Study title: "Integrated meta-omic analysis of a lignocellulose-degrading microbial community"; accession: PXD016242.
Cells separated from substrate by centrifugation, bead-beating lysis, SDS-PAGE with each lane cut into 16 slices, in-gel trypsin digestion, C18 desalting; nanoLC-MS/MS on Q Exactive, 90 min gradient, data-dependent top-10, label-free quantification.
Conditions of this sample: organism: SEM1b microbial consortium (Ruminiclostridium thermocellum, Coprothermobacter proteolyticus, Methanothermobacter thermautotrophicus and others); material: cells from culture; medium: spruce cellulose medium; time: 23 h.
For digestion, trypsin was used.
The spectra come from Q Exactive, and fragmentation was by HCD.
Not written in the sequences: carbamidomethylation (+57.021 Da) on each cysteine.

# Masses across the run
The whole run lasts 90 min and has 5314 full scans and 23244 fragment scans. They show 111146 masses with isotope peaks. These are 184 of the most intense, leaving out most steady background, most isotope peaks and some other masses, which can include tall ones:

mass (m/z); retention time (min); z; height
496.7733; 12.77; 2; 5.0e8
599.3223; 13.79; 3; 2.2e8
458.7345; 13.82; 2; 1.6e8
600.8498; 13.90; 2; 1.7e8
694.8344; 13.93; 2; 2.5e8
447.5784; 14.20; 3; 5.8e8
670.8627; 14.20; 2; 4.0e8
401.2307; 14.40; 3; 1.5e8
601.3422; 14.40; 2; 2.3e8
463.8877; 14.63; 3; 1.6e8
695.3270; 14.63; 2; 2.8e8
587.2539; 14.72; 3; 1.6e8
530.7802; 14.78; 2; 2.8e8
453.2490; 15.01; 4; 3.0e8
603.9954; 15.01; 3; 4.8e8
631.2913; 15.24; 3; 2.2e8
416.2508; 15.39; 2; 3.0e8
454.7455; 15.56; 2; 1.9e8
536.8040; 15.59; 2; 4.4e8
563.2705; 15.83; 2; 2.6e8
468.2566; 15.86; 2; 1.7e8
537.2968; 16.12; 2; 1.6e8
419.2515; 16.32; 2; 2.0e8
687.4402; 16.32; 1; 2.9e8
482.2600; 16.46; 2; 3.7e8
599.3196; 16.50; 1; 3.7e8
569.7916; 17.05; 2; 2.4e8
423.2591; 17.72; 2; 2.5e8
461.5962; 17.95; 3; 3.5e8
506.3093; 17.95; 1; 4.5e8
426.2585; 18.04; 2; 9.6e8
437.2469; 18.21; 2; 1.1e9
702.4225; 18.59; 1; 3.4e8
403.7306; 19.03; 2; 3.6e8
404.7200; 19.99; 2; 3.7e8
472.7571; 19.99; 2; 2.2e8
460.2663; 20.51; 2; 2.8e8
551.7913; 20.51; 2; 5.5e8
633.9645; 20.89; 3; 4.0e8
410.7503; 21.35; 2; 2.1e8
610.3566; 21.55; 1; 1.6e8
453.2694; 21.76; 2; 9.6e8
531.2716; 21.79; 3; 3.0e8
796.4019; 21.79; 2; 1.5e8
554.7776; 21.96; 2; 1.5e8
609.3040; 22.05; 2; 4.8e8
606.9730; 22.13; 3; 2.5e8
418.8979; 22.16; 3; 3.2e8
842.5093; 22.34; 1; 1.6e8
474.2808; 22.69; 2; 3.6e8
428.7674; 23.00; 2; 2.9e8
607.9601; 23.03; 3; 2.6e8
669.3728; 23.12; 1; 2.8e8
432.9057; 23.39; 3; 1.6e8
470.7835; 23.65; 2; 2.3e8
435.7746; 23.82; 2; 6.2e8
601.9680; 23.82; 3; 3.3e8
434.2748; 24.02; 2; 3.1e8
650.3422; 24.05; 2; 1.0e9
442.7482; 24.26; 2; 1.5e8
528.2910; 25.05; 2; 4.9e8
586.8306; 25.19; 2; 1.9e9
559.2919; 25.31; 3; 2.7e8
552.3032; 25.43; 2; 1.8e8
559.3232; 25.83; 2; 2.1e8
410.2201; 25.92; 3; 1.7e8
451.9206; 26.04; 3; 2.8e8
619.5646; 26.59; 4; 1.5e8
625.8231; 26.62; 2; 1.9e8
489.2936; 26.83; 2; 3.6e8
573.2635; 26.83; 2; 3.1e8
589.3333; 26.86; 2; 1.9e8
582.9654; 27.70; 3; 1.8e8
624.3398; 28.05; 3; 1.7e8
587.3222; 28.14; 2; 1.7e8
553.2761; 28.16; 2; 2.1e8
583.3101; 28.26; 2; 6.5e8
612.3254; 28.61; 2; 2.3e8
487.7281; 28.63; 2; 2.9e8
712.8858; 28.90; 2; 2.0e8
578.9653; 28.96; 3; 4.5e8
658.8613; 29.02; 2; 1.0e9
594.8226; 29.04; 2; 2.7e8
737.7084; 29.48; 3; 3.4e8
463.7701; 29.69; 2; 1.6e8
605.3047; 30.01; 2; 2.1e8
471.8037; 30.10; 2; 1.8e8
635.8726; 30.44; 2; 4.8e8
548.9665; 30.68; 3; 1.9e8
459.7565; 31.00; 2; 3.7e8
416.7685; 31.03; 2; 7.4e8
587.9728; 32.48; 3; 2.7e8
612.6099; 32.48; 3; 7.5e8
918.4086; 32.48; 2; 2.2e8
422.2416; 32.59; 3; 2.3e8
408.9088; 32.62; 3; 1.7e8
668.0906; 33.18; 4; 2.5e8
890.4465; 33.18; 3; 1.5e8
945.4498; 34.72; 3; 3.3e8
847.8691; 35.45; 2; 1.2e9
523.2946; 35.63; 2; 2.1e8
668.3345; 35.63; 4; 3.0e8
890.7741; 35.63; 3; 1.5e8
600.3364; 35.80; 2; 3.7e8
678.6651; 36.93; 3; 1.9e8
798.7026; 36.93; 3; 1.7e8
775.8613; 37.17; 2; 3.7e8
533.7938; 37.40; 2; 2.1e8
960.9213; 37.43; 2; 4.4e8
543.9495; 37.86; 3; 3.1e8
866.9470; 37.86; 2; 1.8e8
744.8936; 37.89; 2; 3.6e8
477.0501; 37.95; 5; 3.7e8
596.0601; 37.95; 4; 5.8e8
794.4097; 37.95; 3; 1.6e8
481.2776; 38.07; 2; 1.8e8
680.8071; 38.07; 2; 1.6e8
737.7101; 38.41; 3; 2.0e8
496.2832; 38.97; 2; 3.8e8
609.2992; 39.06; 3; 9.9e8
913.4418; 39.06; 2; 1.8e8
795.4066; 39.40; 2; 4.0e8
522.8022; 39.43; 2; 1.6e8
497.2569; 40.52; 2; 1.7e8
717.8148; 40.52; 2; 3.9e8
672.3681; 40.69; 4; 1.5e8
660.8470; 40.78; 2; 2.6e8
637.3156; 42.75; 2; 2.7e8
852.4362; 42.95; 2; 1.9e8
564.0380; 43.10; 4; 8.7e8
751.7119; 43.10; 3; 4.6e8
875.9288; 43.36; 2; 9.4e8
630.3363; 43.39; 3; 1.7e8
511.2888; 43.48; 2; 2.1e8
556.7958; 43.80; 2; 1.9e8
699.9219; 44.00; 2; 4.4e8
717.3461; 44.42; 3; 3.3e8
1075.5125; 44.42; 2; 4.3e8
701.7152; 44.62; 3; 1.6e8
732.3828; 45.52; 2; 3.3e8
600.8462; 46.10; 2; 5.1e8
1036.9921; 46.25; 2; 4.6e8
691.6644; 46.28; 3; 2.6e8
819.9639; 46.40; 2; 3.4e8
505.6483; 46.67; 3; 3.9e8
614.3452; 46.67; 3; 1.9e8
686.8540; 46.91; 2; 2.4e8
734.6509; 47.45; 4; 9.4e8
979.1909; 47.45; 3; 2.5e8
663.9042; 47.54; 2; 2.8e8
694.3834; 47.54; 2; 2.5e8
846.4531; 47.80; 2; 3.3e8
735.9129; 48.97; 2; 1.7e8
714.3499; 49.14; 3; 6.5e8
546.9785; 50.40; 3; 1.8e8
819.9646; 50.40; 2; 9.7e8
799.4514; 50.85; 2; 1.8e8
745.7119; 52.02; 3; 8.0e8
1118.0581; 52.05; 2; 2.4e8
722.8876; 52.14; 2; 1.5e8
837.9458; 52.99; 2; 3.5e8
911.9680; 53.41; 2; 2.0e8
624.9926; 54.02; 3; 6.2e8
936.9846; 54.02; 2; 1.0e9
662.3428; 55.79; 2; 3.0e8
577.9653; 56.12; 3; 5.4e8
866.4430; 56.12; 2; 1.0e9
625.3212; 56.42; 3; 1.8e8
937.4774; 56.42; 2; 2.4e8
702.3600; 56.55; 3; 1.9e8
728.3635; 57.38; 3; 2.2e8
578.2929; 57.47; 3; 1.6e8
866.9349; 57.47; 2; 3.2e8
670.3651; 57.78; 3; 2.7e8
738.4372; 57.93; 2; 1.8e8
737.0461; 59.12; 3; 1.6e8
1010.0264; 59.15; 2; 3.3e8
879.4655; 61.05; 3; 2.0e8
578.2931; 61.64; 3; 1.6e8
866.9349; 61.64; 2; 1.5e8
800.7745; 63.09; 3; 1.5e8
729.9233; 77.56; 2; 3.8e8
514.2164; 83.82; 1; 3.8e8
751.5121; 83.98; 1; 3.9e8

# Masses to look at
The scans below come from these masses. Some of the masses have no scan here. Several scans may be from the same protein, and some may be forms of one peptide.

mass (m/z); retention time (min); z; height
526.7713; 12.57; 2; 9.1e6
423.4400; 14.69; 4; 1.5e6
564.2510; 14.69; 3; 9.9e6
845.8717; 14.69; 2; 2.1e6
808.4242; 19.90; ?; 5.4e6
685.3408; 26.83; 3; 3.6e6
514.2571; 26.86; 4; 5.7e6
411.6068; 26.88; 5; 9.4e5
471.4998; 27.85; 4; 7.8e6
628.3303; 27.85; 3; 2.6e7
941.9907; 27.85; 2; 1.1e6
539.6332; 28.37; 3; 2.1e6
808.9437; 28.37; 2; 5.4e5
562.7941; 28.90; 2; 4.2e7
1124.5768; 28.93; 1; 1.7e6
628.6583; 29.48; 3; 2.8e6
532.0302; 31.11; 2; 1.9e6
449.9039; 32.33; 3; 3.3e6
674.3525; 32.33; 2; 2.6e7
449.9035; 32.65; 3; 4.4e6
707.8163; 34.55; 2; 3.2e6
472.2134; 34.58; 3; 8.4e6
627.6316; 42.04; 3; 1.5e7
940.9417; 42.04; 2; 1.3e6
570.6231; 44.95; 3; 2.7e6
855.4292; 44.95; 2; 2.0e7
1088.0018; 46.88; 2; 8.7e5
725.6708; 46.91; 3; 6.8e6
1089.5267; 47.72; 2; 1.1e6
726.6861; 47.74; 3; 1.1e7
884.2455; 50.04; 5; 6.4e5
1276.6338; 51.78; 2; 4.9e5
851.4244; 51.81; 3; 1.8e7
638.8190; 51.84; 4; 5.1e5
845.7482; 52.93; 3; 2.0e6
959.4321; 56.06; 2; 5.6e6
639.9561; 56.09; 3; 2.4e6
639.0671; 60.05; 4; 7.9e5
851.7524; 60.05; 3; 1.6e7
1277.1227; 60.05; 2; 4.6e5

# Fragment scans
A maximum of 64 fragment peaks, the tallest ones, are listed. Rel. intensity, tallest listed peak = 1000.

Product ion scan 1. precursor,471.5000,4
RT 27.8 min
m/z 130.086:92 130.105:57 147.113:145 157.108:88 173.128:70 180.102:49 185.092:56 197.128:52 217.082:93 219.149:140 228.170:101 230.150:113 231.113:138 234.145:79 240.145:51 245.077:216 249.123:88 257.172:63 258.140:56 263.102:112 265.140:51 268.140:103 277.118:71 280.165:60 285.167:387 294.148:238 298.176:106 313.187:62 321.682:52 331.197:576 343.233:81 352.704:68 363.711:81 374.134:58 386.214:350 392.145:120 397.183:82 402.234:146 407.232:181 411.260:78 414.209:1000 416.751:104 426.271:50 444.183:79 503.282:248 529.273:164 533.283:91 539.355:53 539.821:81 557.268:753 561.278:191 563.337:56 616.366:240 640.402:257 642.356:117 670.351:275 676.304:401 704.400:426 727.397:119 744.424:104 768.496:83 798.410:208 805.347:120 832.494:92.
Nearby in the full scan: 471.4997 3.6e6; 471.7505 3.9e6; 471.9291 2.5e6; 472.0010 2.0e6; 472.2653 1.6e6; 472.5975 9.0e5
ID: RQEFDEFVKPTVIM(+15.99)K
Match probability: 99%
Identified fragments: 130.09 = y1-NH3; 147.11 = y1; 217.08 = int(DE-CO); 228.17 = int(VK); 230.15 = y2-CH4SO; 245.08 = int(DE); 257.17 = a2; 263.10 = int(FD); 268.14 = b2-NH3; 277.12 = y2-NH3; 280.17 = int(PTV-H2O); 285.17 = b2; 294.15 = y2; 298.18 = int(PTV); 343.23 = y3-CH4SO; 352.70 = y6++; 374.13 = int(EFD-H2O); 386.21 = a3; 392.15 = int(EFD); 397.18 = b3-NH3; 407.23 = y3; 411.26 = int(PTVI); 414.21 = b3; 416.75 = y7++; 426.27 = int(VKPT); 533.28 = a4; 539.82 = y9++; 561.28 = b4; 640.40 = y6-CH4SO; 676.30 = b5; 704.40 = y6; 768.50 = y7-CH4SO; 805.35 = b6; 832.49 = y7
Likely co-fragmented peptide: DRDGLIQITAPSK, 3+, precursor 471.93. Ions: 234.15 = y2; 331.20 = y3; 402.23 = y4; 444.18 = b4; 503.28 = y5; 557.27 = b5; 616.37 = y6; 670.35 = b6; 744.42 = y7; 798.41 = b7

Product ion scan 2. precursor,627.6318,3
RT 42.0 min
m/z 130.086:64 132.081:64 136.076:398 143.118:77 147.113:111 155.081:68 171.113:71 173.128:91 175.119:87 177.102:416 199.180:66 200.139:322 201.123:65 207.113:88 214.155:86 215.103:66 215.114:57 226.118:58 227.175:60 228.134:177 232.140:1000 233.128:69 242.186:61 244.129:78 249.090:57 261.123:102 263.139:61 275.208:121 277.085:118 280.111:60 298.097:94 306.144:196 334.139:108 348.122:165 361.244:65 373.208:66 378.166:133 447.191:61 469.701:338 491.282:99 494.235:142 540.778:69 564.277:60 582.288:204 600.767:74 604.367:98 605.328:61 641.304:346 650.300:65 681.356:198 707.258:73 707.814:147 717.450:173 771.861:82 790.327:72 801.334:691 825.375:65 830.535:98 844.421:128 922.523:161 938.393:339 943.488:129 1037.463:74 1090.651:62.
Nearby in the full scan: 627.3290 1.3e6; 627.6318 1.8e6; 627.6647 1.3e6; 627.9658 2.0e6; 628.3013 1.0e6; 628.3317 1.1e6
ID: (-17.03)-QNLKDVYVHCFFDGR
Match probability: 99%
Identified fragments: 136.08 = imm. Y; 175.12 = y1; 200.14 = int(NL-CO); 215.10 = int(DV); 215.11 = y2-NH3; 228.13 = int(NL); 232.14 = y2; 242.19 = int(LK); 244.13 = int(KD); 263.14 = int(VY); 298.10 = int(HC); 378.17 = int(DVY); 469.70 = y7++; 494.24 = y4; 540.78 = b9++; 564.28 = b5-H2O; 582.29 = b5; 600.77 = y9++; 641.30 = y5; 650.30 = y10++; 681.36 = b6; 707.81 = y11++; 771.86 = y12++; 801.33 = y6; 825.38 = b13++; 844.42 = b7; 938.39 = y7; 943.49 = b8; 1037.46 = y8

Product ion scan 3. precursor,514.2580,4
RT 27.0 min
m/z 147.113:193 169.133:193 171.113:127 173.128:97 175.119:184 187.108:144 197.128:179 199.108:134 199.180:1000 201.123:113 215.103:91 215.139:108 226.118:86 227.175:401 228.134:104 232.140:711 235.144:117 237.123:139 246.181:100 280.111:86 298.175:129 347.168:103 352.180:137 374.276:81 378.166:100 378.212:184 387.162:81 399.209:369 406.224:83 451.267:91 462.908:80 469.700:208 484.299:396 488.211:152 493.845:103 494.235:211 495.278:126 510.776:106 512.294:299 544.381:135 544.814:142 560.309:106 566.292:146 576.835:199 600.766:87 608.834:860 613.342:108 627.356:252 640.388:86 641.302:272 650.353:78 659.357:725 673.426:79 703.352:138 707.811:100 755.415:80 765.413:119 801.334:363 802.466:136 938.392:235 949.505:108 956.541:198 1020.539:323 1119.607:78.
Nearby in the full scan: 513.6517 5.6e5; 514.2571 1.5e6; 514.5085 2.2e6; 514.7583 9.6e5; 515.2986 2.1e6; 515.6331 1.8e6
Compared with scan 2, the neutral mass is about 173.13 Da heavier. Shared peaks include that scan's y2, y4, y5, y6, y7, y7++, y9++ and y11++. Moved by the same mass: scan 2's b5 to 755.42 (b6 here).
ID: RQNLKDVYVHCFFDGR
Match probability: 99%
Identified fragments: 175.12 = y1; 232.14 = y2; 347.17 = y3; 378.17 = int(DVY); 378.21 = b6++; 399.21 = b3; 469.70 = y7++; 484.30 = a4; 494.24 = y4; 512.29 = b4; 600.77 = y9++; 640.39 = b5; 641.30 = y5; 707.81 = y11++; 755.42 = b6; 801.33 = y6; 938.39 = y7

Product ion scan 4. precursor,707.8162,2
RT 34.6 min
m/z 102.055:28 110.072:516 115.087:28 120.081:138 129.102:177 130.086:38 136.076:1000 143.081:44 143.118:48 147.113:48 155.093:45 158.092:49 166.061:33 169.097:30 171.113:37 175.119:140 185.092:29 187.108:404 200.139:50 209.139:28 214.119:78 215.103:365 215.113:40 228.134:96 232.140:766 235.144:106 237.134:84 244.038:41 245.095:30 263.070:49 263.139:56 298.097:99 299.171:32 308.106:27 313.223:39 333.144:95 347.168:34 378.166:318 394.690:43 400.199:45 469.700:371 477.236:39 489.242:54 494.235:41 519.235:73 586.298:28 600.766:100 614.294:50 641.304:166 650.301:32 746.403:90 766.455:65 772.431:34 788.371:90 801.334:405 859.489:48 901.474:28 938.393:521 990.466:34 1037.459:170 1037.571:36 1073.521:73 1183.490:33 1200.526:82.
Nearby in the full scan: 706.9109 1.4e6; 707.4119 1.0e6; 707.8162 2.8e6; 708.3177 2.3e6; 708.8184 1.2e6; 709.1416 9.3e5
Compared with scan 3, the neutral mass is about 639.39 Da lighter. Recurring here: scan 3's y2, y3, y4, y5, y6, y7, y7++ and y9++.
ID: DVYVHCFFDGR
Match probability: 99%
Identified fragments: 110.07 = imm. H; 120.08 = imm. F; 136.08 = imm. Y; 158.09 = y1-NH3; 175.12 = y1; 187.11 = a2; 209.14 = int(VH-CO); 215.10 = b2; 215.11 = y2-NH3; 232.14 = y2; 235.14 = int(VY-CO); 237.13 = int(VH); 263.14 = int(VY); 298.10 = int(HC); 308.11 = int(CF); 347.17 = y3; 378.17 = b3; 400.20 = int(YVH); 469.70 = y7++; 477.24 = b4; 494.24 = y4; 519.24 = y8++; 586.30 = a5; 600.77 = y9++; 614.29 = b5; 641.30 = y5; 650.30 = y10++; 801.33 = y6; 938.39 = y7; 1037.46 = y8; 1183.49 = b9; 1200.53 = y9

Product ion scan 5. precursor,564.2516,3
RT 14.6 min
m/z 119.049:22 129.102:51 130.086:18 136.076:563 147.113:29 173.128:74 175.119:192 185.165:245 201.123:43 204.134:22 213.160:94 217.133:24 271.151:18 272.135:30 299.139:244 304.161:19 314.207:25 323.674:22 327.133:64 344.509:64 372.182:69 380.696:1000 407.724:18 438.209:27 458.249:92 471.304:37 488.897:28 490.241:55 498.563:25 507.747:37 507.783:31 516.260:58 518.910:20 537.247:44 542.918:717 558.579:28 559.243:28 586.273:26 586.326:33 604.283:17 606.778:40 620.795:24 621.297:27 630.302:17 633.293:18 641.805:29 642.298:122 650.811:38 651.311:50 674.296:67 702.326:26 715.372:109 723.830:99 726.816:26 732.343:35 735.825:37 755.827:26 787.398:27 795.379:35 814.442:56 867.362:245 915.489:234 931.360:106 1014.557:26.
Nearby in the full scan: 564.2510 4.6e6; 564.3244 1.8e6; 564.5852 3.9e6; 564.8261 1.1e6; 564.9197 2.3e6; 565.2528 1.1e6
ID: YYAM(+15.99)DRDNRWER
Match probability: 99%
Identified fragments: 136.08 = imm. Y; 175.12 = y1; 271.15 = int(NR); 272.14 = int(DR); 299.14 = a2; 304.16 = y2; 323.67 = y4++; 327.13 = b2; 372.18 = y5-NH3++; 380.70 = y5++; 438.21 = y6++; 490.24 = y3; 507.75 = y7-NH3++; 516.26 = y7++; 542.92 = parent-CH4SO+++; 558.58 = parent-NH3+++; 586.27 = int(NRWE); 674.30 = y10-NH3++; 755.83 = y11-NH3++; 867.36 = b7-CH4SO; 931.36 = b7

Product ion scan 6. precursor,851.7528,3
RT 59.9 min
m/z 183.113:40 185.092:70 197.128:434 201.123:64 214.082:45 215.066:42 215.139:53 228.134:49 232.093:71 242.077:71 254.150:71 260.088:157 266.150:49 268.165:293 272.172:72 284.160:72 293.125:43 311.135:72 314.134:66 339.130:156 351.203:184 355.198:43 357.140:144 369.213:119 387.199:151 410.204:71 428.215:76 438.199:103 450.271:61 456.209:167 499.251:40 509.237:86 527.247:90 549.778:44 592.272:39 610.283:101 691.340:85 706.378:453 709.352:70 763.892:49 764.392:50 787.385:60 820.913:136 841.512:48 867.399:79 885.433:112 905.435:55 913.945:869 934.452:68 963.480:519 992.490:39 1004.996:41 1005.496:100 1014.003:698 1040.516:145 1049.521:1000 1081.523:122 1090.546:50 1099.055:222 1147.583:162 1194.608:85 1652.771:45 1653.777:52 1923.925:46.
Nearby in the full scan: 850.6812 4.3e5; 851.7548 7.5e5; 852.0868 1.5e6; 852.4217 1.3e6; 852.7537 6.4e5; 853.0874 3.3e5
ID: N(+0.98)GSPVATVGENDSIIFFNFRPDR
Match probability: 99%
Identified fragments: 183.11 = int(TV-H2O); 185.09 = int(SP); 197.13 = int(PV); 201.12 = int(TV); 232.09 = a3; 242.08 = b3-H2O; 260.09 = b3; 266.15 = int(SPV-H2O); 268.17 = int(PVA); 284.16 = int(SPV); 339.13 = b4-H2O; 355.20 = int(SPVA); 357.14 = b4; 369.21 = int(PVAT); 387.20 = y3; 428.22 = a5; 438.20 = b5-H2O; 456.21 = b5; 499.25 = a6; 509.24 = b6-H2O; 527.25 = b6; 549.78 = y8++; 610.28 = b7-H2O; 706.38 = y11++; 709.35 = b8-H2O; 763.89 = y12++; 764.39 = y12++ isotope; 787.39 = y6-NH3; 820.91 = y13++; 885.43 = y14++; 905.44 = y15-NH3++; 913.95 = y15++; 934.45 = y7-NH3; 963.48 = y16++; 1005.00 = y17-H2O++; 1005.50 = y17-NH3++; 1014.00 = y17++; 1040.52 = y18-H2O++; 1049.52 = y18++; 1081.52 = y8-NH3; 1090.55 = y19-NH3++; 1099.06 = y19++; 1147.58 = y20++; 1194.61 = y9-NH3

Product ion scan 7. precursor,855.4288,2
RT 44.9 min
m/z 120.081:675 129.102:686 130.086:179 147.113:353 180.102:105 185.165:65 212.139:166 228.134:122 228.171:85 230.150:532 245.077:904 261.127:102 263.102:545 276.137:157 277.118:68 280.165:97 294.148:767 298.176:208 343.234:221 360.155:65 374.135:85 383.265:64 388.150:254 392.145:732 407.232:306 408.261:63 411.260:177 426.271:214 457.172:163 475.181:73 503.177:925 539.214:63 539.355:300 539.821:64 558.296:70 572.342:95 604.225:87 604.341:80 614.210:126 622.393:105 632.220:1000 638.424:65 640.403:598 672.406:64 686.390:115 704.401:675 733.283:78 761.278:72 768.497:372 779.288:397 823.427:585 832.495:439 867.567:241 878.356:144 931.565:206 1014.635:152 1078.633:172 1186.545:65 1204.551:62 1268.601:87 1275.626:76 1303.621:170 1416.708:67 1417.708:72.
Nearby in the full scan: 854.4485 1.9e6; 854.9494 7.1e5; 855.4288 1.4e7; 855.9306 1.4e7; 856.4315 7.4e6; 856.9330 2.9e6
Against scan 1, the neutral mass is about 173.13 Da lighter. Shared peaks include that scan's y1, y2, y3, y6, y7 and y9++. Moved by the same mass: scan 1's b4 to 388.15 (b3 here), b5 to 503.18 (b4 here), b6 to 632.22 (b5 here).
ID: (-17.03)-QEFDEFVKPTVIM(+15.99)K
Match probability: 99%
Identified fragments: 120.08 = imm. F; 129.10 = y1-H2O; 130.09 = y1-NH3; 147.11 = y1; 228.17 = int(VK); 230.15 = y2-CH4SO; 245.08 = int(DE); 261.13 = int(IM(+15.99)); 263.10 = int(FD); 276.14 = y2-H2O; 277.12 = y2-NH3; 280.17 = int(PTV-H2O); 294.15 = y2; 298.18 = int(PTV); 343.23 = y3-CH4SO; 360.16 = a3; 374.14 = int(EFD-H2O); 388.15 = b3; 392.15 = int(EFD); 407.23 = y3; 411.26 = int(PTVI); 426.27 = int(VKPT); 475.18 = a4; 503.18 = b4; 539.21 = int(FDEF); 539.82 = y9++; 558.30 = int(PTVIM(+15.99)); 572.34 = y10-CH4SO++; 604.23 = a5; 604.34 = y10++; 614.21 = b5-H2O; 632.22 = b5; 640.40 = y6-CH4SO; 686.39 = y6-H2O; 704.40 = y6; 761.28 = b6-H2O; 768.50 = y7-CH4SO; 779.29 = b6; 823.43 = parent-CH4SO++; 832.50 = y7; 867.57 = y8-CH4SO; 878.36 = b7; 931.57 = y8; 1014.64 = y9-CH4SO; 1078.63 = y9; 1186.55 = b10-H2O; 1204.55 = b10; 1275.63 = a11; 1303.62 = b11; 1416.71 = b12; 1417.71 = b12 isotope

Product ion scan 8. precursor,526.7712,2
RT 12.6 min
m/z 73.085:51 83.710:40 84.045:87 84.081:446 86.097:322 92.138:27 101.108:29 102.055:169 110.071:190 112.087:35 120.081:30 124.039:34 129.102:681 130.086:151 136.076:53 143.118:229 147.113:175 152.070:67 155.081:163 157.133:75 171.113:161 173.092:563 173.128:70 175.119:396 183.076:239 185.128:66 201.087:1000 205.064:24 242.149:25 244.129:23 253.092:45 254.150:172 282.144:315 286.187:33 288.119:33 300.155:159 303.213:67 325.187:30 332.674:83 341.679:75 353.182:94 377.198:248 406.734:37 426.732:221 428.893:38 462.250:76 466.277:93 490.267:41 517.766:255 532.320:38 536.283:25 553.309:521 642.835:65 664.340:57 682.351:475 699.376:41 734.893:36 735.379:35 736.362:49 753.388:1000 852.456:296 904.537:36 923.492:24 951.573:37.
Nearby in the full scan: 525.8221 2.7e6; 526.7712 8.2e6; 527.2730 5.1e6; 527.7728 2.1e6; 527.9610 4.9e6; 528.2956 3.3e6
ID: EAVAESYKR
Match probability: 99%
Identified fragments: 84.05 = imm. E-H2O; 84.08 = imm. K-NH3; 101.11 = imm. K; 102.06 = a1; 112.09 = imm. R-NH3; 136.08 = imm. Y; 143.12 = int(AV-CO); 171.11 = int(AV); 173.09 = a2; 175.12 = y1; 183.08 = b2-H2O; 201.09 = b2; 242.15 = int(AVA); 282.14 = b3-H2O; 286.19 = y2-NH3; 288.12 = int(AES); 300.16 = b3; 303.21 = y2; 332.67 = y5-H2O++; 341.68 = y5++; 353.18 = b4-H2O; 377.20 = y6++; 426.73 = y7++; 462.25 = y8++; 466.28 = y3; 517.77 = parent-H2O++; 536.28 = y4-NH3; 553.31 = y4; 664.34 = y5-H2O; 682.35 = y5; 735.38 = y6-H2O; 736.36 = y6-NH3; 753.39 = y6; 852.46 = y7; 923.49 = y8

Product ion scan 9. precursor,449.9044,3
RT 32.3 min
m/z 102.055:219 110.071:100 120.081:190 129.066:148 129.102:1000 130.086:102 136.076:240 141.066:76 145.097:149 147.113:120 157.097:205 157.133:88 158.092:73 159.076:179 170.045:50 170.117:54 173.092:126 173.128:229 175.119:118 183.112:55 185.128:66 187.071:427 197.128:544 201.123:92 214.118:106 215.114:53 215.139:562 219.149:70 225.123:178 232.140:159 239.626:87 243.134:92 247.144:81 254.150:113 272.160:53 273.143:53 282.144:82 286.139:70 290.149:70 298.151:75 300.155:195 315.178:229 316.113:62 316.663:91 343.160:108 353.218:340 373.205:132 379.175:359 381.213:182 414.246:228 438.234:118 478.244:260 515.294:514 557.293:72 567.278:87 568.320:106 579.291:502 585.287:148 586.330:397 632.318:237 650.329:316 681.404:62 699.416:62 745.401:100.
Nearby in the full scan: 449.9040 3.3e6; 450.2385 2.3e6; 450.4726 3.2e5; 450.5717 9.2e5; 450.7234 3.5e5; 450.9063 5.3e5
ID: EIGVGEIATVM(+15.99)GR
Match probability: 99%
Identified fragments: 102.06 = a1; 158.09 = y1-NH3; 175.12 = y1; 214.12 = int(GVG); 215.11 = y2-NH3; 215.14 = a2; 225.12 = b2-H2O; 232.14 = y2; 239.63 = y4++; 243.13 = b2; 272.16 = a3; 282.14 = b3-H2O; 286.14 = int(VGE); 290.15 = y5++; 300.16 = b3; 315.18 = y3-CH4SO; 316.66 = y6-H2O++; 343.16 = int(GVGE); 373.21 = y7-H2O++; 379.18 = y3; 381.21 = b4-H2O; 414.25 = y4-CH4SO; 438.23 = b5-H2O; 478.24 = y4; 515.29 = y5-CH4SO; 557.29 = a6; 567.28 = b6-H2O; 579.29 = y5; 585.29 = b6; 586.33 = y6-CH4SO; 632.32 = y6-H2O; 650.33 = y6; 699.42 = y7-CH4SO; 745.40 = y7-H2O

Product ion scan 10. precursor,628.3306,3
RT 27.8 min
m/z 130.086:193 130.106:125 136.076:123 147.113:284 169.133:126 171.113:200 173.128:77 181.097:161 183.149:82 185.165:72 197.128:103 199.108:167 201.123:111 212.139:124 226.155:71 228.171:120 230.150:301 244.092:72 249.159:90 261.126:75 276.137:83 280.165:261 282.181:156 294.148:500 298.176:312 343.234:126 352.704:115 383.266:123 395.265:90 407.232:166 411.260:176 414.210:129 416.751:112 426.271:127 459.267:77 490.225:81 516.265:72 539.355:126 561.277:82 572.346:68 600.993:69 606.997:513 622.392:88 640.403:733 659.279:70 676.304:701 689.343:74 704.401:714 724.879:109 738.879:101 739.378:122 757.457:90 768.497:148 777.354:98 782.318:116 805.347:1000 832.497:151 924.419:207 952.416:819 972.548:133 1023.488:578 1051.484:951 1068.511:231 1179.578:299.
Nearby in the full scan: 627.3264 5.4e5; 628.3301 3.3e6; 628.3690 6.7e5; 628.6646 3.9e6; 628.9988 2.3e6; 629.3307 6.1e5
Same neutral mass as scan 1, in a different charge state and at about the same time. The peaks in common include scan 1's b6, y1, y2, y3, y6, y6++, y7 and y7++.
ID: RQEFDEFVKPTVIM(+15.99)K
Match probability: 99%
Identified fragments: 130.09 = y1-NH3; 147.11 = y1; 171.11 = int(PT-CO); 173.13 = int(TV-CO); 181.10 = int(PT-H2O); 199.11 = int(PT); 201.12 = int(TV); 226.16 = int(KP); 228.17 = int(VK); 230.15 = y2-CH4SO; 261.13 = int(IM(+15.99)); 276.14 = y2-H2O; 280.17 = int(PTV-H2O); 294.15 = y2; 298.18 = int(PTV); 343.23 = y3-CH4SO; 352.70 = y6++; 407.23 = y3; 411.26 = int(PTVI); 414.21 = b3; 416.75 = y7++; 426.27 = int(VKPT); 561.28 = b4; 607.00 = parent-CH4SO+++; 640.40 = y6-CH4SO; 659.28 = b5-NH3; 676.30 = b5; 689.34 = b11++; 704.40 = y6; 738.88 = b12++; 739.38 = b12++ isotope; 768.50 = y7-CH4SO; 777.35 = a6; 805.35 = b6; 832.50 = y7; 924.42 = a7; 952.42 = b7; 1023.49 = a8; 1051.48 = b8; 1179.58 = b9

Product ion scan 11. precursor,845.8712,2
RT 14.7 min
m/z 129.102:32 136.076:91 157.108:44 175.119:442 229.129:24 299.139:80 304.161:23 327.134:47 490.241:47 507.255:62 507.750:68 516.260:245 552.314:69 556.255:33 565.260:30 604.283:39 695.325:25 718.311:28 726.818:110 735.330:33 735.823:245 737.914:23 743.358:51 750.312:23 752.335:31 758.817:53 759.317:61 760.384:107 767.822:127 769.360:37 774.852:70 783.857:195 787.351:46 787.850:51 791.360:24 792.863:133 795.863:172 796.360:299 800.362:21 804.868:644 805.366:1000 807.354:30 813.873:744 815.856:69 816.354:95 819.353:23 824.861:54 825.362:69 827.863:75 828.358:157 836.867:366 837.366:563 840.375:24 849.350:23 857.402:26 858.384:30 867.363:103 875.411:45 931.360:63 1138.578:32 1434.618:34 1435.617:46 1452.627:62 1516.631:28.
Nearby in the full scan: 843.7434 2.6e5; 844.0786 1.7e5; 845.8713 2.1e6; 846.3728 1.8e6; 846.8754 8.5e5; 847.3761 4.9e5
Same neutral mass as scan 5, at another charge and at about the same time. The peaks in common include scan 5's b2, b7, y1, y2, y3 and y7++.
ID: YYAM(+15.99)DRDNRWER
Match probability: 99%
Identified fragments: 136.08 = imm. Y; 157.11 = y1-H2O; 175.12 = y1; 299.14 = a2; 304.16 = y2; 327.13 = b2; 490.24 = y3; 507.26 = y7-H2O++; 507.75 = y7-NH3++; 516.26 = y7++; 565.26 = y8-NH3++; 743.36 = y5-NH3; 752.34 = b6-CH4SO; 758.82 = b11++; 759.32 = b11++ isotope; 760.38 = y5; 813.87 = parent-CH4SO++; 836.87 = parent-H2O++; 837.37 = parent-NH3++; 857.40 = y6-H2O; 858.38 = y6-NH3; 867.36 = b7-CH4SO; 875.41 = y6; 931.36 = b7; 1452.63 = b11-CH4SO; 1516.63 = b11

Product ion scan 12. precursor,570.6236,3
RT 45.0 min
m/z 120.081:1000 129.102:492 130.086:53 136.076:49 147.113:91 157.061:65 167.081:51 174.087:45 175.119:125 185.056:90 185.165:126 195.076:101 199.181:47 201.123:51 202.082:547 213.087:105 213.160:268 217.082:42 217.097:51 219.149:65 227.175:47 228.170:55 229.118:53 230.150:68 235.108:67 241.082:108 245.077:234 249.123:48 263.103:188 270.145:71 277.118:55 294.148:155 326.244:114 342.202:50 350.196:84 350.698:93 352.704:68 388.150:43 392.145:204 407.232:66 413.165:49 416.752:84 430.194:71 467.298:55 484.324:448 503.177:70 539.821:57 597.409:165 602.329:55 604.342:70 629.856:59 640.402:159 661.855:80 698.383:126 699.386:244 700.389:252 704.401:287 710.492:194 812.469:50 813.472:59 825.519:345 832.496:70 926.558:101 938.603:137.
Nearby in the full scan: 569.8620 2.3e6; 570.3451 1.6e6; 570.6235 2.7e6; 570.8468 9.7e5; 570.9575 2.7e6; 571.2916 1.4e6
The same neutral mass as scan 7, in a different charge state and at about the same time. Shared peaks include that scan's b4, y1, y2, y3, y6, y7, y9++ and y10++.
ID: (-17.03)-QEFDEFVKPTVIM(+15.99)K
Match probability: 99%
Identified fragments: 120.08 = imm. F; 129.10 = y1-H2O; 130.09 = y1-NH3; 147.11 = y1; 213.09 = a2; 230.15 = y2-CH4SO; 241.08 = b2; 277.12 = y2-NH3; 294.15 = y2; 352.70 = y6++; 388.15 = b3; 392.15 = int(EFD); 407.23 = y3; 416.75 = y7++; 503.18 = b4; 539.82 = y9++; 604.34 = y10++; 629.86 = y11-CH4SO++; 640.40 = y6-CH4SO; 661.86 = y11++; 704.40 = y6; 832.50 = y7

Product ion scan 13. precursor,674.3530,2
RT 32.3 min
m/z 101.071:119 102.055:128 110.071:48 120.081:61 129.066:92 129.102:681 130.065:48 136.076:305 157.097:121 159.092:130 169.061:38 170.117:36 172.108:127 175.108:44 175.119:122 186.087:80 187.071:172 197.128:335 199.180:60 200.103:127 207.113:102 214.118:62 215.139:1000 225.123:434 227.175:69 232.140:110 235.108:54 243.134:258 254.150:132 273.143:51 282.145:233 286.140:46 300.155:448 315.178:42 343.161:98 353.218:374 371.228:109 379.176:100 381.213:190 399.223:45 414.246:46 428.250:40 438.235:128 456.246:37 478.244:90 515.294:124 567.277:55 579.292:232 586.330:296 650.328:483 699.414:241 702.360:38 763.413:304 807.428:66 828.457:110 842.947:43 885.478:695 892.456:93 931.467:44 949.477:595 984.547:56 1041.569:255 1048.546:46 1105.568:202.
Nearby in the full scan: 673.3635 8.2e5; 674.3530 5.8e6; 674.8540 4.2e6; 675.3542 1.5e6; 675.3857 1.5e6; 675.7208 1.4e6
Same neutral mass as scan 9, at another charge and at about the same time. The peaks in common include that scan's b2, b3, y1, y2, y3, y4, y5 and y6.
ID: EIGVGEIATVM(+15.99)GR
Match probability: 99%
Identified fragments: 102.06 = a1; 129.10 = int(GV-CO); 157.10 = int(GV); 169.06 = int(GE-H2O); 175.12 = y1; 187.07 = int(GE); 214.12 = int(GVG); 215.14 = a2; 225.12 = b2-H2O; 232.14 = y2; 243.13 = b2; 282.15 = b3-H2O; 286.14 = int(VGE); 300.16 = b3; 315.18 = y3-CH4SO; 343.16 = int(GVGE); 371.23 = a4; 379.18 = y3; 381.21 = b4-H2O; 399.22 = b4; 414.25 = y4-CH4SO; 428.25 = a5; 438.24 = b5-H2O; 456.25 = b5; 478.24 = y4; 515.29 = y5-CH4SO; 567.28 = b6-H2O; 579.29 = y5; 586.33 = y6-CH4SO; 650.33 = y6; 699.41 = y7-CH4SO; 763.41 = y7; 828.46 = y8-CH4SO; 885.48 = y9-CH4SO; 892.46 = y8; 931.47 = y9-H2O; 949.48 = y9; 984.55 = y10-CH4SO; 1041.57 = y11-CH4SO; 1048.55 = y10; 1105.57 = y11

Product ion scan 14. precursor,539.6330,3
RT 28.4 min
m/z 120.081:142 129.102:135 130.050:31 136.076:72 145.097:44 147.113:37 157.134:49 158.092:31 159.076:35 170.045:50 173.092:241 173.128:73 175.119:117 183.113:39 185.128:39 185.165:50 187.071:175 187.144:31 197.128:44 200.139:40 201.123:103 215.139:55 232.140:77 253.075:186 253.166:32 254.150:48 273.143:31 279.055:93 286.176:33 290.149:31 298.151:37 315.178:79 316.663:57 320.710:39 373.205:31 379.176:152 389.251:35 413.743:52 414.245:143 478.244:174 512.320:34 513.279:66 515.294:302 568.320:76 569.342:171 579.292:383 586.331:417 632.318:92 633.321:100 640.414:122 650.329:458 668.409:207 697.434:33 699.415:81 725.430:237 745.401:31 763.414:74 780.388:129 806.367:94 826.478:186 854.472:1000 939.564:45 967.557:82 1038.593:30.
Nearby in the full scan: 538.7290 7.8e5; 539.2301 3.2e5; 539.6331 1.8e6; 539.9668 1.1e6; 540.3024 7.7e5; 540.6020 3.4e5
Relative to scan 13, this peptide measures about 269.19 Da heavier. Recurring here: scan 13's y1, y2, y3, y4, y5, y6 and y7. Shifted by that mass: that scan's b2 to 512.32 (b4 here), b3 to 569.34 (b5 here), b4 to 668.41 (b6 here), b5 to 725.43 (b7 here).
ID: IREIGVGEIATVM(+15.99)GR
Match probability: 99%
Identified fragments: 145.10 = int(AT-CO); 157.13 = int(IA-CO); 158.09 = y1-NH3; 159.08 = int(GE-CO); 173.09 = int(AT); 173.13 = int(TV-CO); 175.12 = y1; 183.11 = int(TV-H2O); 185.13 = int(IA); 187.07 = int(GE); 201.12 = int(TV); 232.14 = y2; 253.17 = b2-NH3; 286.18 = int(IAT); 290.15 = y5++; 315.18 = y3-CH4SO; 316.66 = y6-H2O++; 373.21 = y7-H2O++; 379.18 = y3; 414.25 = y4-CH4SO; 478.24 = y4; 512.32 = b4; 515.29 = y5-CH4SO; 569.34 = b5; 579.29 = y5; 586.33 = y6-CH4SO; 632.32 = y6-H2O; 640.41 = a6; 650.33 = y6; 668.41 = b6; 697.43 = a7; 699.42 = y7-CH4SO; 725.43 = b7; 745.40 = y7-H2O; 763.41 = y7; 826.48 = a8; 854.47 = b8; 939.56 = a9; 967.56 = b9; 1038.59 = b10

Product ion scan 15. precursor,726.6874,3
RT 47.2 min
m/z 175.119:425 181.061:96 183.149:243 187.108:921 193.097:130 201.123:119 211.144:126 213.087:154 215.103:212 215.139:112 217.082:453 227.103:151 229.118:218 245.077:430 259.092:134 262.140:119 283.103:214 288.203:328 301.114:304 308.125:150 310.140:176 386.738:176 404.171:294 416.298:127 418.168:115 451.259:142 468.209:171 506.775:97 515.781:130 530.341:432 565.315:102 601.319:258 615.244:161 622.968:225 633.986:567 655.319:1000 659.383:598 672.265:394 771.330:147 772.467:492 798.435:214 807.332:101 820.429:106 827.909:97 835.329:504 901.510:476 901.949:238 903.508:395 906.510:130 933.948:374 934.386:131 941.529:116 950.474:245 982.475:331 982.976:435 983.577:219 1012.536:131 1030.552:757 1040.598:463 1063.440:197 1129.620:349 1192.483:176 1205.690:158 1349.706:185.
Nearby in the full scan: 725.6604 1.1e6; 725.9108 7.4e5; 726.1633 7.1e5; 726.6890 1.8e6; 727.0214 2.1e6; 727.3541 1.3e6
ID: DVPPDSAM(+15.99)GYVEELENKIR
Match probability: 99%
Identified fragments: 175.12 = y1; 187.11 = a2; 215.10 = b2; 288.20 = y2; 310.14 = int(PPD); 386.74 = y6++; 416.30 = y3; 451.26 = y7++; 468.21 = int(PPDSA); 506.78 = y8-H2O++; 515.78 = y8++; 530.34 = y4; 565.32 = y9++; 615.24 = int(PPDSAM(+15.99)); 622.97 = y16+++; 655.32 = y17+++; 659.38 = y5; 772.47 = y6; 827.91 = y14++; 901.51 = y7; 901.95 = y16-CH4SO++; 933.95 = y16++; 950.47 = y17-CH4SO++; 982.48 = y17++; 982.98 = y17++ isotope; 1012.54 = y8-H2O; 1030.55 = y8; 1129.62 = y9; 1349.71 = y11

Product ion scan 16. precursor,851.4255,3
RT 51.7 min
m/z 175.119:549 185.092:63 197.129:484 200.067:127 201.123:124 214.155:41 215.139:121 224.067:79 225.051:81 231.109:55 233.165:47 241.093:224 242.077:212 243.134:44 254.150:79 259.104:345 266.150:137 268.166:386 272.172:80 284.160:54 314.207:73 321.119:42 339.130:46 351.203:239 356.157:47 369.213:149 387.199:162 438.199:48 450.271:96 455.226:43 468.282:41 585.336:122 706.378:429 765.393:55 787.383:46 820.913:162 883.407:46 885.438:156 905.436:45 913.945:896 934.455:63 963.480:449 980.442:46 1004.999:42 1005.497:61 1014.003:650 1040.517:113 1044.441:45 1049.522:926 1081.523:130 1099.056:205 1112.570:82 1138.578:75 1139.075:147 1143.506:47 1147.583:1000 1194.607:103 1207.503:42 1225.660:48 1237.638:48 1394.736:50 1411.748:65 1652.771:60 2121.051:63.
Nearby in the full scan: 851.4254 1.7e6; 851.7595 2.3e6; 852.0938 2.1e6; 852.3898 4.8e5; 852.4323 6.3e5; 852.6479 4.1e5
Relative to scan 6, the neutral mass is about 0.98 Da lighter. Shared peaks include that scan's y13++, y14++, y15++, y16++, y17++, y18++, y19++ and y20++. Shifted by that mass: that scan's b3 to 259.10, b4 to 356.16, b5 to 455.23.
ID: NGSPVATVGENDSIIFFNFRPDR
Match probability: 99%
Identified fragments: 175.12 = y1; 185.09 = int(SP); 197.13 = int(PV); 201.12 = int(TV); 231.11 = a3; 241.09 = b3-H2O; 242.08 = b3-NH3; 259.10 = b3; 266.15 = int(SPV-H2O); 268.17 = int(PVA); 284.16 = int(SPV); 314.21 = int(SII); 339.13 = b4-NH3; 356.16 = b4; 369.21 = int(PVAT); 387.20 = y3; 438.20 = b5-NH3; 455.23 = b5; 468.28 = int(PVATV); 706.38 = y11++; 765.39 = b9-H2O; 787.38 = y6-NH3; 820.91 = y13++; 885.44 = y14++; 905.44 = y15-NH3++; 913.95 = y15++; 934.46 = y7-NH3; 963.48 = y16++; 1005.00 = y17-H2O++; 1005.50 = y17-NH3++; 1014.00 = y17++; 1040.52 = y18-H2O++; 1049.52 = y18++; 1081.52 = y8-NH3; 1099.06 = y19++; 1138.58 = y20-H2O++; 1139.08 = y20-NH3++; 1147.58 = y20++; 1194.61 = y9-NH3; 1411.75 = y11

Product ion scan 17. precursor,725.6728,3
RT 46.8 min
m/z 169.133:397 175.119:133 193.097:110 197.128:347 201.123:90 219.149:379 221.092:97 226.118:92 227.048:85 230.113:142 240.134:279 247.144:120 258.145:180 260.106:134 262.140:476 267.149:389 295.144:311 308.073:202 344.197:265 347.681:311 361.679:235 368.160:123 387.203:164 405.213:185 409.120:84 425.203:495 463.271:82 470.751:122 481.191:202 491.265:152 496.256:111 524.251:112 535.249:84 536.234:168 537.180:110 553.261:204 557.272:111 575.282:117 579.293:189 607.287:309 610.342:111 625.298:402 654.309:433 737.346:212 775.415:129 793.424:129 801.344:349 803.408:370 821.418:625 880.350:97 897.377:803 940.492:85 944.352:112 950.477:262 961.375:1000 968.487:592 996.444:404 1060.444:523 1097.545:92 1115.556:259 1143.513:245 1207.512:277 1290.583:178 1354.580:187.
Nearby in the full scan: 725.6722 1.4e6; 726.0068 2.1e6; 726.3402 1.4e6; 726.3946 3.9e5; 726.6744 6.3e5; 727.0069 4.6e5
ID: EKGYFPVFFVCM(+15.99)TQYDK
Match probability: 99%
Identified fragments: 169.13 = int(PV-CO); 193.10 = int(GY-CO); 197.13 = int(PV); 219.15 = int(VF-CO); 221.09 = int(GY); 230.11 = int(TQ); 240.13 = b2-H2O; 247.14 = int(VF); 258.15 = b2; 260.11 = int(VC); 262.14 = y2; 267.15 = int(FF-CO); 295.14 = int(FF); 308.07 = int(CM(+15.99)); 344.20 = int(FPV); 361.68 = b6++; 368.16 = int(GYF); 409.12 = int(CM(+15.99)T); 425.20 = y3; 481.19 = y7++; 491.27 = int(FPVF); 496.26 = int(KGYF); 535.25 = y4-H2O; 536.23 = y4-NH3; 537.18 = int(CM(+15.99)TQ); 553.26 = y4; 607.29 = b5-H2O; 625.30 = b5; 654.31 = y5; 737.35 = y6-CH4SO; 793.42 = a7; 801.34 = y6; 803.41 = b7-H2O; 821.42 = b7; 897.38 = y7-CH4SO; 940.49 = a8; 944.35 = y7-NH3; 950.48 = b8-H2O; 961.38 = y7; 968.49 = b8; 996.44 = y8-CH4SO; 1060.44 = y8; 1097.55 = b9-H2O; 1115.56 = b9; 1143.51 = y9-CH4SO; 1207.51 = y9; 1290.58 = y10-CH4SO; 1354.58 = y10

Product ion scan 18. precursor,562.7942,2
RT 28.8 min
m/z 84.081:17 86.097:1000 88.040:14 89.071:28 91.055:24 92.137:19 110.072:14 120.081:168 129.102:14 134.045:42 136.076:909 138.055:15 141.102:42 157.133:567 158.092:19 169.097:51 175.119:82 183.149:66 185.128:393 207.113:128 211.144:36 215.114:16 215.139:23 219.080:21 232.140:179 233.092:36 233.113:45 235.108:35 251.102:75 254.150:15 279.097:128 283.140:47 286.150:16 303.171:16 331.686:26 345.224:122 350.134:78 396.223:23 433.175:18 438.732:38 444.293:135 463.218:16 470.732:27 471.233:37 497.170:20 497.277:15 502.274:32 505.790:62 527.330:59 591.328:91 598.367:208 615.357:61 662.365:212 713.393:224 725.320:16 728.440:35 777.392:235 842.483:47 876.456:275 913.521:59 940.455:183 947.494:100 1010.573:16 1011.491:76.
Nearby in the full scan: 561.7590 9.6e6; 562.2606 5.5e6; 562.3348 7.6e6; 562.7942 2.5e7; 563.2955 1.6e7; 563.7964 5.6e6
ID: LAYDAM(+15.99)VLGR
Match probability: 99%
Identified fragments: 86.10 = imm. L/I; 88.04 = imm. D; 136.08 = imm. Y; 157.13 = a2; 158.09 = y1-NH3; 175.12 = y1; 185.13 = b2; 207.11 = int(AY-CO); 215.11 = y2-NH3; 219.08 = int(AM(+15.99)); 232.14 = y2; 235.11 = int(AY); 251.10 = int(YD-CO); 279.10 = int(YD); 331.69 = y6++; 345.22 = y3; 350.13 = int(AYD); 433.18 = int(DAM(+15.99)V); 438.73 = y8-CH4SO++; 444.29 = y4; 463.22 = b4; 470.73 = y8++; 497.17 = int(YDAM(+15.99)); 527.33 = y5-CH4SO; 591.33 = y5; 598.37 = y6-CH4SO; 662.37 = y6; 713.39 = y7-CH4SO; 777.39 = y7; 876.46 = y8-CH4SO; 940.46 = y8; 947.49 = y9-CH4SO; 1011.49 = y9

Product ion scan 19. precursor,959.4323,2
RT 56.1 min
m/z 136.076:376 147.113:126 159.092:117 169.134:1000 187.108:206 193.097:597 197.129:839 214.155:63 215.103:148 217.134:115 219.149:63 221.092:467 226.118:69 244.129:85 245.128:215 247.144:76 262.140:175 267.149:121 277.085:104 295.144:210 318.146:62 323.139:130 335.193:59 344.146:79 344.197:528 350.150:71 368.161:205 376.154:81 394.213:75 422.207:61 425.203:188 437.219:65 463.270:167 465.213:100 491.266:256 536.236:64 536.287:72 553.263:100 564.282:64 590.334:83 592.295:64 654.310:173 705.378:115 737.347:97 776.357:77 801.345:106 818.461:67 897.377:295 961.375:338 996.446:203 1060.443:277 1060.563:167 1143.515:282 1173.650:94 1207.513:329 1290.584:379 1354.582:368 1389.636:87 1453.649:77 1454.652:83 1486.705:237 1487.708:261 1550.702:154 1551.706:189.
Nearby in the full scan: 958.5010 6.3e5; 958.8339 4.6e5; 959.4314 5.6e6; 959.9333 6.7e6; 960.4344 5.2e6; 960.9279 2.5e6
Against scan 17, this peptide measures about 257.15 Da lighter. The peaks in common include that scan's y3, y4, y5, y6, y7, y8, y9 and y10. Shifted by that mass: that scan's b5 to 368.16 (b3 here), b7 to 564.28 (b5 here).
ID: GYFPVFFVCM(+15.99)TQYDK
Match probability: 99%
Identified fragments: 136.08 = imm. Y; 147.11 = y1; 193.10 = a2; 221.09 = b2; 244.13 = y2-H2O; 262.14 = y2; 344.20 = int(FPV); 350.15 = b3-H2O; 368.16 = b3; 394.21 = int(VFF); 425.20 = y3; 437.22 = a4; 465.21 = b4; 491.27 = int(FPVF); 536.24 = y4-NH3; 536.29 = a5; 553.26 = y4; 564.28 = b5; 590.33 = int(PVFFV); 654.31 = y5; 737.35 = y6-CH4SO; 801.35 = y6; 897.38 = y7-CH4SO; 961.38 = y7; 996.45 = y8-CH4SO; 1060.44 = y8; 1143.52 = y9-CH4SO; 1207.51 = y9; 1290.58 = y10-CH4SO; 1354.58 = y10; 1453.65 = y11; 1454.65 = y11 isotope; 1486.71 = y12-CH4SO; 1487.71 = y12-CH4SO isotope; 1550.70 = y12; 1551.71 = y12 isotope

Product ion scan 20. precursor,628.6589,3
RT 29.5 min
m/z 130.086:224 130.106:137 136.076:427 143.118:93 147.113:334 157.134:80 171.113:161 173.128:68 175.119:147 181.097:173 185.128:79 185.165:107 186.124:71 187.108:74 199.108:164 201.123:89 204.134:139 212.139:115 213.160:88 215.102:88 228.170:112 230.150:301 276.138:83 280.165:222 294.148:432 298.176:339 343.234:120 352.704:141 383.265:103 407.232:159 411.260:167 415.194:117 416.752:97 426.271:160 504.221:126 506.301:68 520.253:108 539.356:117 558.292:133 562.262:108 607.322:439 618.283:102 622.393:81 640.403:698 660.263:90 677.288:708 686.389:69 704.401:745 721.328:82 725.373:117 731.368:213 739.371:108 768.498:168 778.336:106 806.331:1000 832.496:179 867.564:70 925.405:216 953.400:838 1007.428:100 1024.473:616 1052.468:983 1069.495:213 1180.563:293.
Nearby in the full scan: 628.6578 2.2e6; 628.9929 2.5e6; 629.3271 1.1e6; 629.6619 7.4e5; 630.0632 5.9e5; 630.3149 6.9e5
Relative to scan 1, this peptide measures about 0.98 Da heavier. Recurring here: scan 1's y1, y2, y3, y6, y6++, y7 and y7++. Shifted by that mass: scan 1's b3 to 415.19, b4 to 562.26, b5 to 677.29, b6 to 806.33.
ID: RQ(+0.98)EFDEFVKPTVIM(+15.99)K
Match probability: 90%
Identified fragments: 130.09 = y1-NH3; 147.11 = y1; 171.11 = int(PT-CO); 173.13 = int(TV-CO); 181.10 = int(PT-H2O); 185.17 = int(VI-CO); 199.11 = int(PT); 201.12 = int(TV); 213.16 = int(VI); 228.17 = int(VK); 230.15 = y2-CH4SO; 276.14 = y2-H2O; 280.17 = int(PTV-H2O); 294.15 = y2; 298.18 = int(PTV); 343.23 = y3-CH4SO; 352.70 = y6++; 407.23 = y3; 411.26 = int(PTVI); 415.19 = b3; 416.75 = y7++; 426.27 = int(VKPT); 506.30 = y4; 558.29 = int(PTVIM(+15.99)); 562.26 = b4; 607.32 = parent-CH4SO+++; 640.40 = y6-CH4SO; 660.26 = b5-NH3; 677.29 = b5; 686.39 = y6-H2O; 704.40 = y6; 739.37 = b12++; 768.50 = y7-CH4SO; 778.34 = a6; 806.33 = b6; 832.50 = y7; 867.56 = y8-CH4SO; 925.41 = a7; 953.40 = b7; 1024.47 = a8; 1052.47 = b8; 1180.56 = b9

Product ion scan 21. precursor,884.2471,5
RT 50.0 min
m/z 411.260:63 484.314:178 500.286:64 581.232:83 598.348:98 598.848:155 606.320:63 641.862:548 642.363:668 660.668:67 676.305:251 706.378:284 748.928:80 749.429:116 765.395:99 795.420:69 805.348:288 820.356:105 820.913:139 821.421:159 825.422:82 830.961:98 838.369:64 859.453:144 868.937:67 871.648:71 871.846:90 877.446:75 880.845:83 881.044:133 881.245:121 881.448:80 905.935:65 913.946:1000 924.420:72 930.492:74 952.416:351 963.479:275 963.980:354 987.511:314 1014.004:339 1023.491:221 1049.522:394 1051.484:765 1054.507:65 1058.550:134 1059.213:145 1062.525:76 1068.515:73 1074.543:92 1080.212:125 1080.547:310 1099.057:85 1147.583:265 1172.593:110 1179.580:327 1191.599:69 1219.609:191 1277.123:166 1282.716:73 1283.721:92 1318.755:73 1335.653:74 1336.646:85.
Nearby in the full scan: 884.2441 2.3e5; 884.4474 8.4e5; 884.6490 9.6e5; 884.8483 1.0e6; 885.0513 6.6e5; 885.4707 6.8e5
Relative to scan 6, this peptide measures about 1863.96 Da heavier. Shared peaks include scan 6's y11++, y13++, y15++, y16++, y17++, y18++, y19++ and y20++.
ID: RQEFDEFVKPTVIM(+15.99)KN(+0.98)GSPVATVGENDSIIFFNFRPDR
Match probability: 90%
Identified fragments: 411.26 = int(PTVI); 606.32 = y9++; 660.67 = b16+++; 676.31 = b5; 706.38 = y11++; 765.40 = y20+++; 795.42 = b13++; 805.35 = b6; 820.91 = y13++; 821.42 = y13++ isotope; 868.94 = b14++; 880.85 = parent-NH3^5; 881.04 = parent-NH3^5 isotope; 881.25 = parent-NH3^5 2nd isotope; 881.45 = parent-NH3^5 3rd isotope; 913.95 = y15++; 924.42 = a7; 952.42 = b7; 963.48 = y16++; 963.98 = y16++ isotope; 1014.00 = y17++; 1023.49 = a8; 1049.52 = y18++; 1051.48 = b8; 1062.53 = b18++; 1080.21 = y29+++; 1080.55 = y8-H2O; 1099.06 = y19++; 1147.58 = y20++; 1179.58 = b9; 1219.61 = y22++; 1277.12 = y23++

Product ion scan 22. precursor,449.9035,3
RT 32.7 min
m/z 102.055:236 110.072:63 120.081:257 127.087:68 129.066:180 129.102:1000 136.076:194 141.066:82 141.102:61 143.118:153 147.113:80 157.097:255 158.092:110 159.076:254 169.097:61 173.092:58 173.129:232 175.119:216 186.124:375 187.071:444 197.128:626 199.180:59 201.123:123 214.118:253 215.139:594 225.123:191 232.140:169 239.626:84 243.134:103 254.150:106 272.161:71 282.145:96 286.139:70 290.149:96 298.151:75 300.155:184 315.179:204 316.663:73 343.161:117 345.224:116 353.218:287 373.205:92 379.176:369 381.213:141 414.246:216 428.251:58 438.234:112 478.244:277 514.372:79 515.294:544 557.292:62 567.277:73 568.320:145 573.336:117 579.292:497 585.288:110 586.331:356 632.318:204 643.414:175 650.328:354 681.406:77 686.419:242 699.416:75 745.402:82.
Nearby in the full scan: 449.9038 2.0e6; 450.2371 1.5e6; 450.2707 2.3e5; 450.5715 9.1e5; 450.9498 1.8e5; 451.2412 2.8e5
The same precursor as scan 9 and at about the same time. Shared peaks include scan 9's y1, y2, y3, y4, y4++, y5, y5++ and y6.
ID: EIGVGEIATVM(+15.99)GR
Match probability: 99%
Identified fragments: 102.06 = a1; 158.09 = y1-NH3; 175.12 = y1; 214.12 = int(GVG); 215.14 = a2; 225.12 = b2-H2O; 232.14 = y2; 239.63 = y4++; 243.13 = b2; 272.16 = a3; 282.15 = b3-H2O; 286.14 = int(VGE); 290.15 = y5++; 300.16 = b3; 315.18 = y3-CH4SO; 316.66 = y6-H2O++; 343.16 = int(GVGE); 373.21 = y7-H2O++; 379.18 = y3; 381.21 = b4-H2O; 414.25 = y4-CH4SO; 438.23 = b5-H2O; 478.24 = y4; 515.29 = y5-CH4SO; 557.29 = a6; 567.28 = b6-H2O; 579.29 = y5; 585.29 = b6; 586.33 = y6-CH4SO; 632.32 = y6-H2O; 650.33 = y6; 699.42 = y7-CH4SO; 745.40 = y7-H2O

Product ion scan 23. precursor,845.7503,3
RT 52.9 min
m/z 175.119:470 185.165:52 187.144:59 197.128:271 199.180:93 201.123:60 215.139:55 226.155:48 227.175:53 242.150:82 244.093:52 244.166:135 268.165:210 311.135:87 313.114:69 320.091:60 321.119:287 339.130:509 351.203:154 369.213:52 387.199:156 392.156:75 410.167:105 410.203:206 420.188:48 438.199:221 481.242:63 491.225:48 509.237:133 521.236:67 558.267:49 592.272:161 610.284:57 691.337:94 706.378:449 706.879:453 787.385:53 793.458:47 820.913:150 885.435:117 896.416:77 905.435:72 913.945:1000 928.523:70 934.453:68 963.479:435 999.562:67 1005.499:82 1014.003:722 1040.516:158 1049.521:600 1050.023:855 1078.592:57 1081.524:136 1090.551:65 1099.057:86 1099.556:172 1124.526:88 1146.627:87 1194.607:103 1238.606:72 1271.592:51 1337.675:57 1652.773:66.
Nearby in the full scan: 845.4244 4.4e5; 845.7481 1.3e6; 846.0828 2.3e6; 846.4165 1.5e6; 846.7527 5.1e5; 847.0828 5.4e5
ID: N(-17.03)GSPVATVGENDSIIFFNFRPDR
Match probability: 35%
Identified fragments: 175.12 = y1; 197.13 = int(PV); 199.18 = int(II-CO); 201.12 = int(TV); 227.18 = int(II); 244.09 = int(EN); 268.17 = int(PVA); 311.14 = a4; 321.12 = b4-H2O; 339.13 = b4; 369.21 = int(PVAT); 387.20 = y3; 410.20 = a5; 420.19 = b5-H2O; 438.20 = b5; 481.24 = a6; 491.23 = b6-H2O; 509.24 = b6; 592.27 = b7-H2O; 610.28 = b7; 691.34 = b8-H2O; 706.38 = y11++; 706.88 = y11++ isotope; 787.39 = y6-NH3; 820.91 = y13++; 885.44 = y14++; 905.44 = y15-NH3++; 913.95 = y15++; 934.45 = y7-NH3; 963.48 = y16++; 1005.50 = y17-NH3++; 1014.00 = y17++; 1040.52 = y18-H2O++; 1049.52 = y18++; 1050.02 = y18++ isotope; 1081.52 = y8-NH3; 1090.55 = y19-NH3++; 1099.06 = y19++; 1099.56 = y19++ isotope; 1194.61 = y9-NH3

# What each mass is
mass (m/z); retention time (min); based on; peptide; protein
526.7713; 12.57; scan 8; EAVAESYKR; gpmI
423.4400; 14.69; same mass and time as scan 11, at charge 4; YYAM(+15.99)DRDNRWER; gpmI
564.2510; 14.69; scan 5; YYAM(+15.99)DRDNRWER; gpmI
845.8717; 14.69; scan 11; YYAM(+15.99)DRDNRWER; gpmI
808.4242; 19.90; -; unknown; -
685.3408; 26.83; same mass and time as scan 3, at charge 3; RQNLKDVYVHCFFDGR; gpmI
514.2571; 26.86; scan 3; RQNLKDVYVHCFFDGR; gpmI
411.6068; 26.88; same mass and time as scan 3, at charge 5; RQNLKDVYVHCFFDGR; gpmI
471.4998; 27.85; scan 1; RQEFDEFVKPTVIM(+15.99)K; gpmI
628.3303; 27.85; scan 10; RQEFDEFVKPTVIM(+15.99)K; gpmI
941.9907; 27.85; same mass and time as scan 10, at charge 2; RQEFDEFVKPTVIM(+15.99)K; gpmI
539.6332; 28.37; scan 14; IREIGVGEIATVM(+15.99)GR; gpmI
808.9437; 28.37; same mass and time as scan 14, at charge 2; IREIGVGEIATVM(+15.99)GR; gpmI
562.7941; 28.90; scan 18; LAYDAM(+15.99)VLGR; gpmI
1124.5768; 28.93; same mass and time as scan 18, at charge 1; LAYDAM(+15.99)VLGR; gpmI
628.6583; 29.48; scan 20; RQ(+0.98)EFDEFVKPTVIM(+15.99)K; gpmI
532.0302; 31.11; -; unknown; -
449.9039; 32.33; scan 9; EIGVGEIATVM(+15.99)GR; gpmI
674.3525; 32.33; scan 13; EIGVGEIATVM(+15.99)GR; gpmI
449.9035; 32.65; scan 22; EIGVGEIATVM(+15.99)GR; gpmI
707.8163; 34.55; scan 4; DVYVHCFFDGR; gpmI
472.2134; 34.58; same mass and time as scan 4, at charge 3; DVYVHCFFDGR; gpmI
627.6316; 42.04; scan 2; (-17.03)-QNLKDVYVHCFFDGR; gpmI
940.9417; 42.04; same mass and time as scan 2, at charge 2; (-17.03)-QNLKDVYVHCFFDGR; gpmI
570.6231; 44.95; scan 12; (-17.03)-QEFDEFVKPTVIM(+15.99)K; gpmI
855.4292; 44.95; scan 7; (-17.03)-QEFDEFVKPTVIM(+15.99)K; gpmI
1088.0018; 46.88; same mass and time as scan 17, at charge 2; EKGYFPVFFVCM(+15.99)TQYDK; gpmI
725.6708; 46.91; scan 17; EKGYFPVFFVCM(+15.99)TQYDK; gpmI
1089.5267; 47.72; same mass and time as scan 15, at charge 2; DVPPDSAM(+15.99)GYVEELENKIR; gpmI
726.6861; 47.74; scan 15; DVPPDSAM(+15.99)GYVEELENKIR; gpmI
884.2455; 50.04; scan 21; RQEFDEFVKPTVIM(+15.99)KN(+0.98)GSPVATVGENDSIIFFNFRPDR; gpmI
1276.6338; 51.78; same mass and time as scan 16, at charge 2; NGSPVATVGENDSIIFFNFRPDR; gpmI
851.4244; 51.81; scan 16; NGSPVATVGENDSIIFFNFRPDR; gpmI
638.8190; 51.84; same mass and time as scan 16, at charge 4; NGSPVATVGENDSIIFFNFRPDR; gpmI
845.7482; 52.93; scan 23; N(-17.03)GSPVATVGENDSIIFFNFRPDR (only a guess); gpmI, if the peptide is right
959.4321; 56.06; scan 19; GYFPVFFVCM(+15.99)TQYDK; gpmI
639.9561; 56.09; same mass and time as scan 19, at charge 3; GYFPVFFVCM(+15.99)TQYDK; gpmI
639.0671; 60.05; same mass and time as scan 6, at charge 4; N(+0.98)GSPVATVGENDSIIFFNFRPDR; gpmI
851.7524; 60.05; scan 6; N(+0.98)GSPVATVGENDSIIFFNFRPDR; gpmI
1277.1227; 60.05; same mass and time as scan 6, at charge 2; N(+0.98)GSPVATVGENDSIIFFNFRPDR; gpmI

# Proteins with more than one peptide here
- Scans 1, 2, 3, 4, 5, 6, 7, 8, 9, 10, 11, 12, 13, 14, 15, 16, 17, 18, 19, 20, 21 and 22: 15 peptides of 2,3-bisphosphoglycerate-independent phosphoglycerate mutase (gpmI, A3DBQ2, Acetivibrio thermocellus). These scans cover residues 138-197, 200-209, 218-263 and 282-298 of its 511 residues. Scan 23 may belong here too.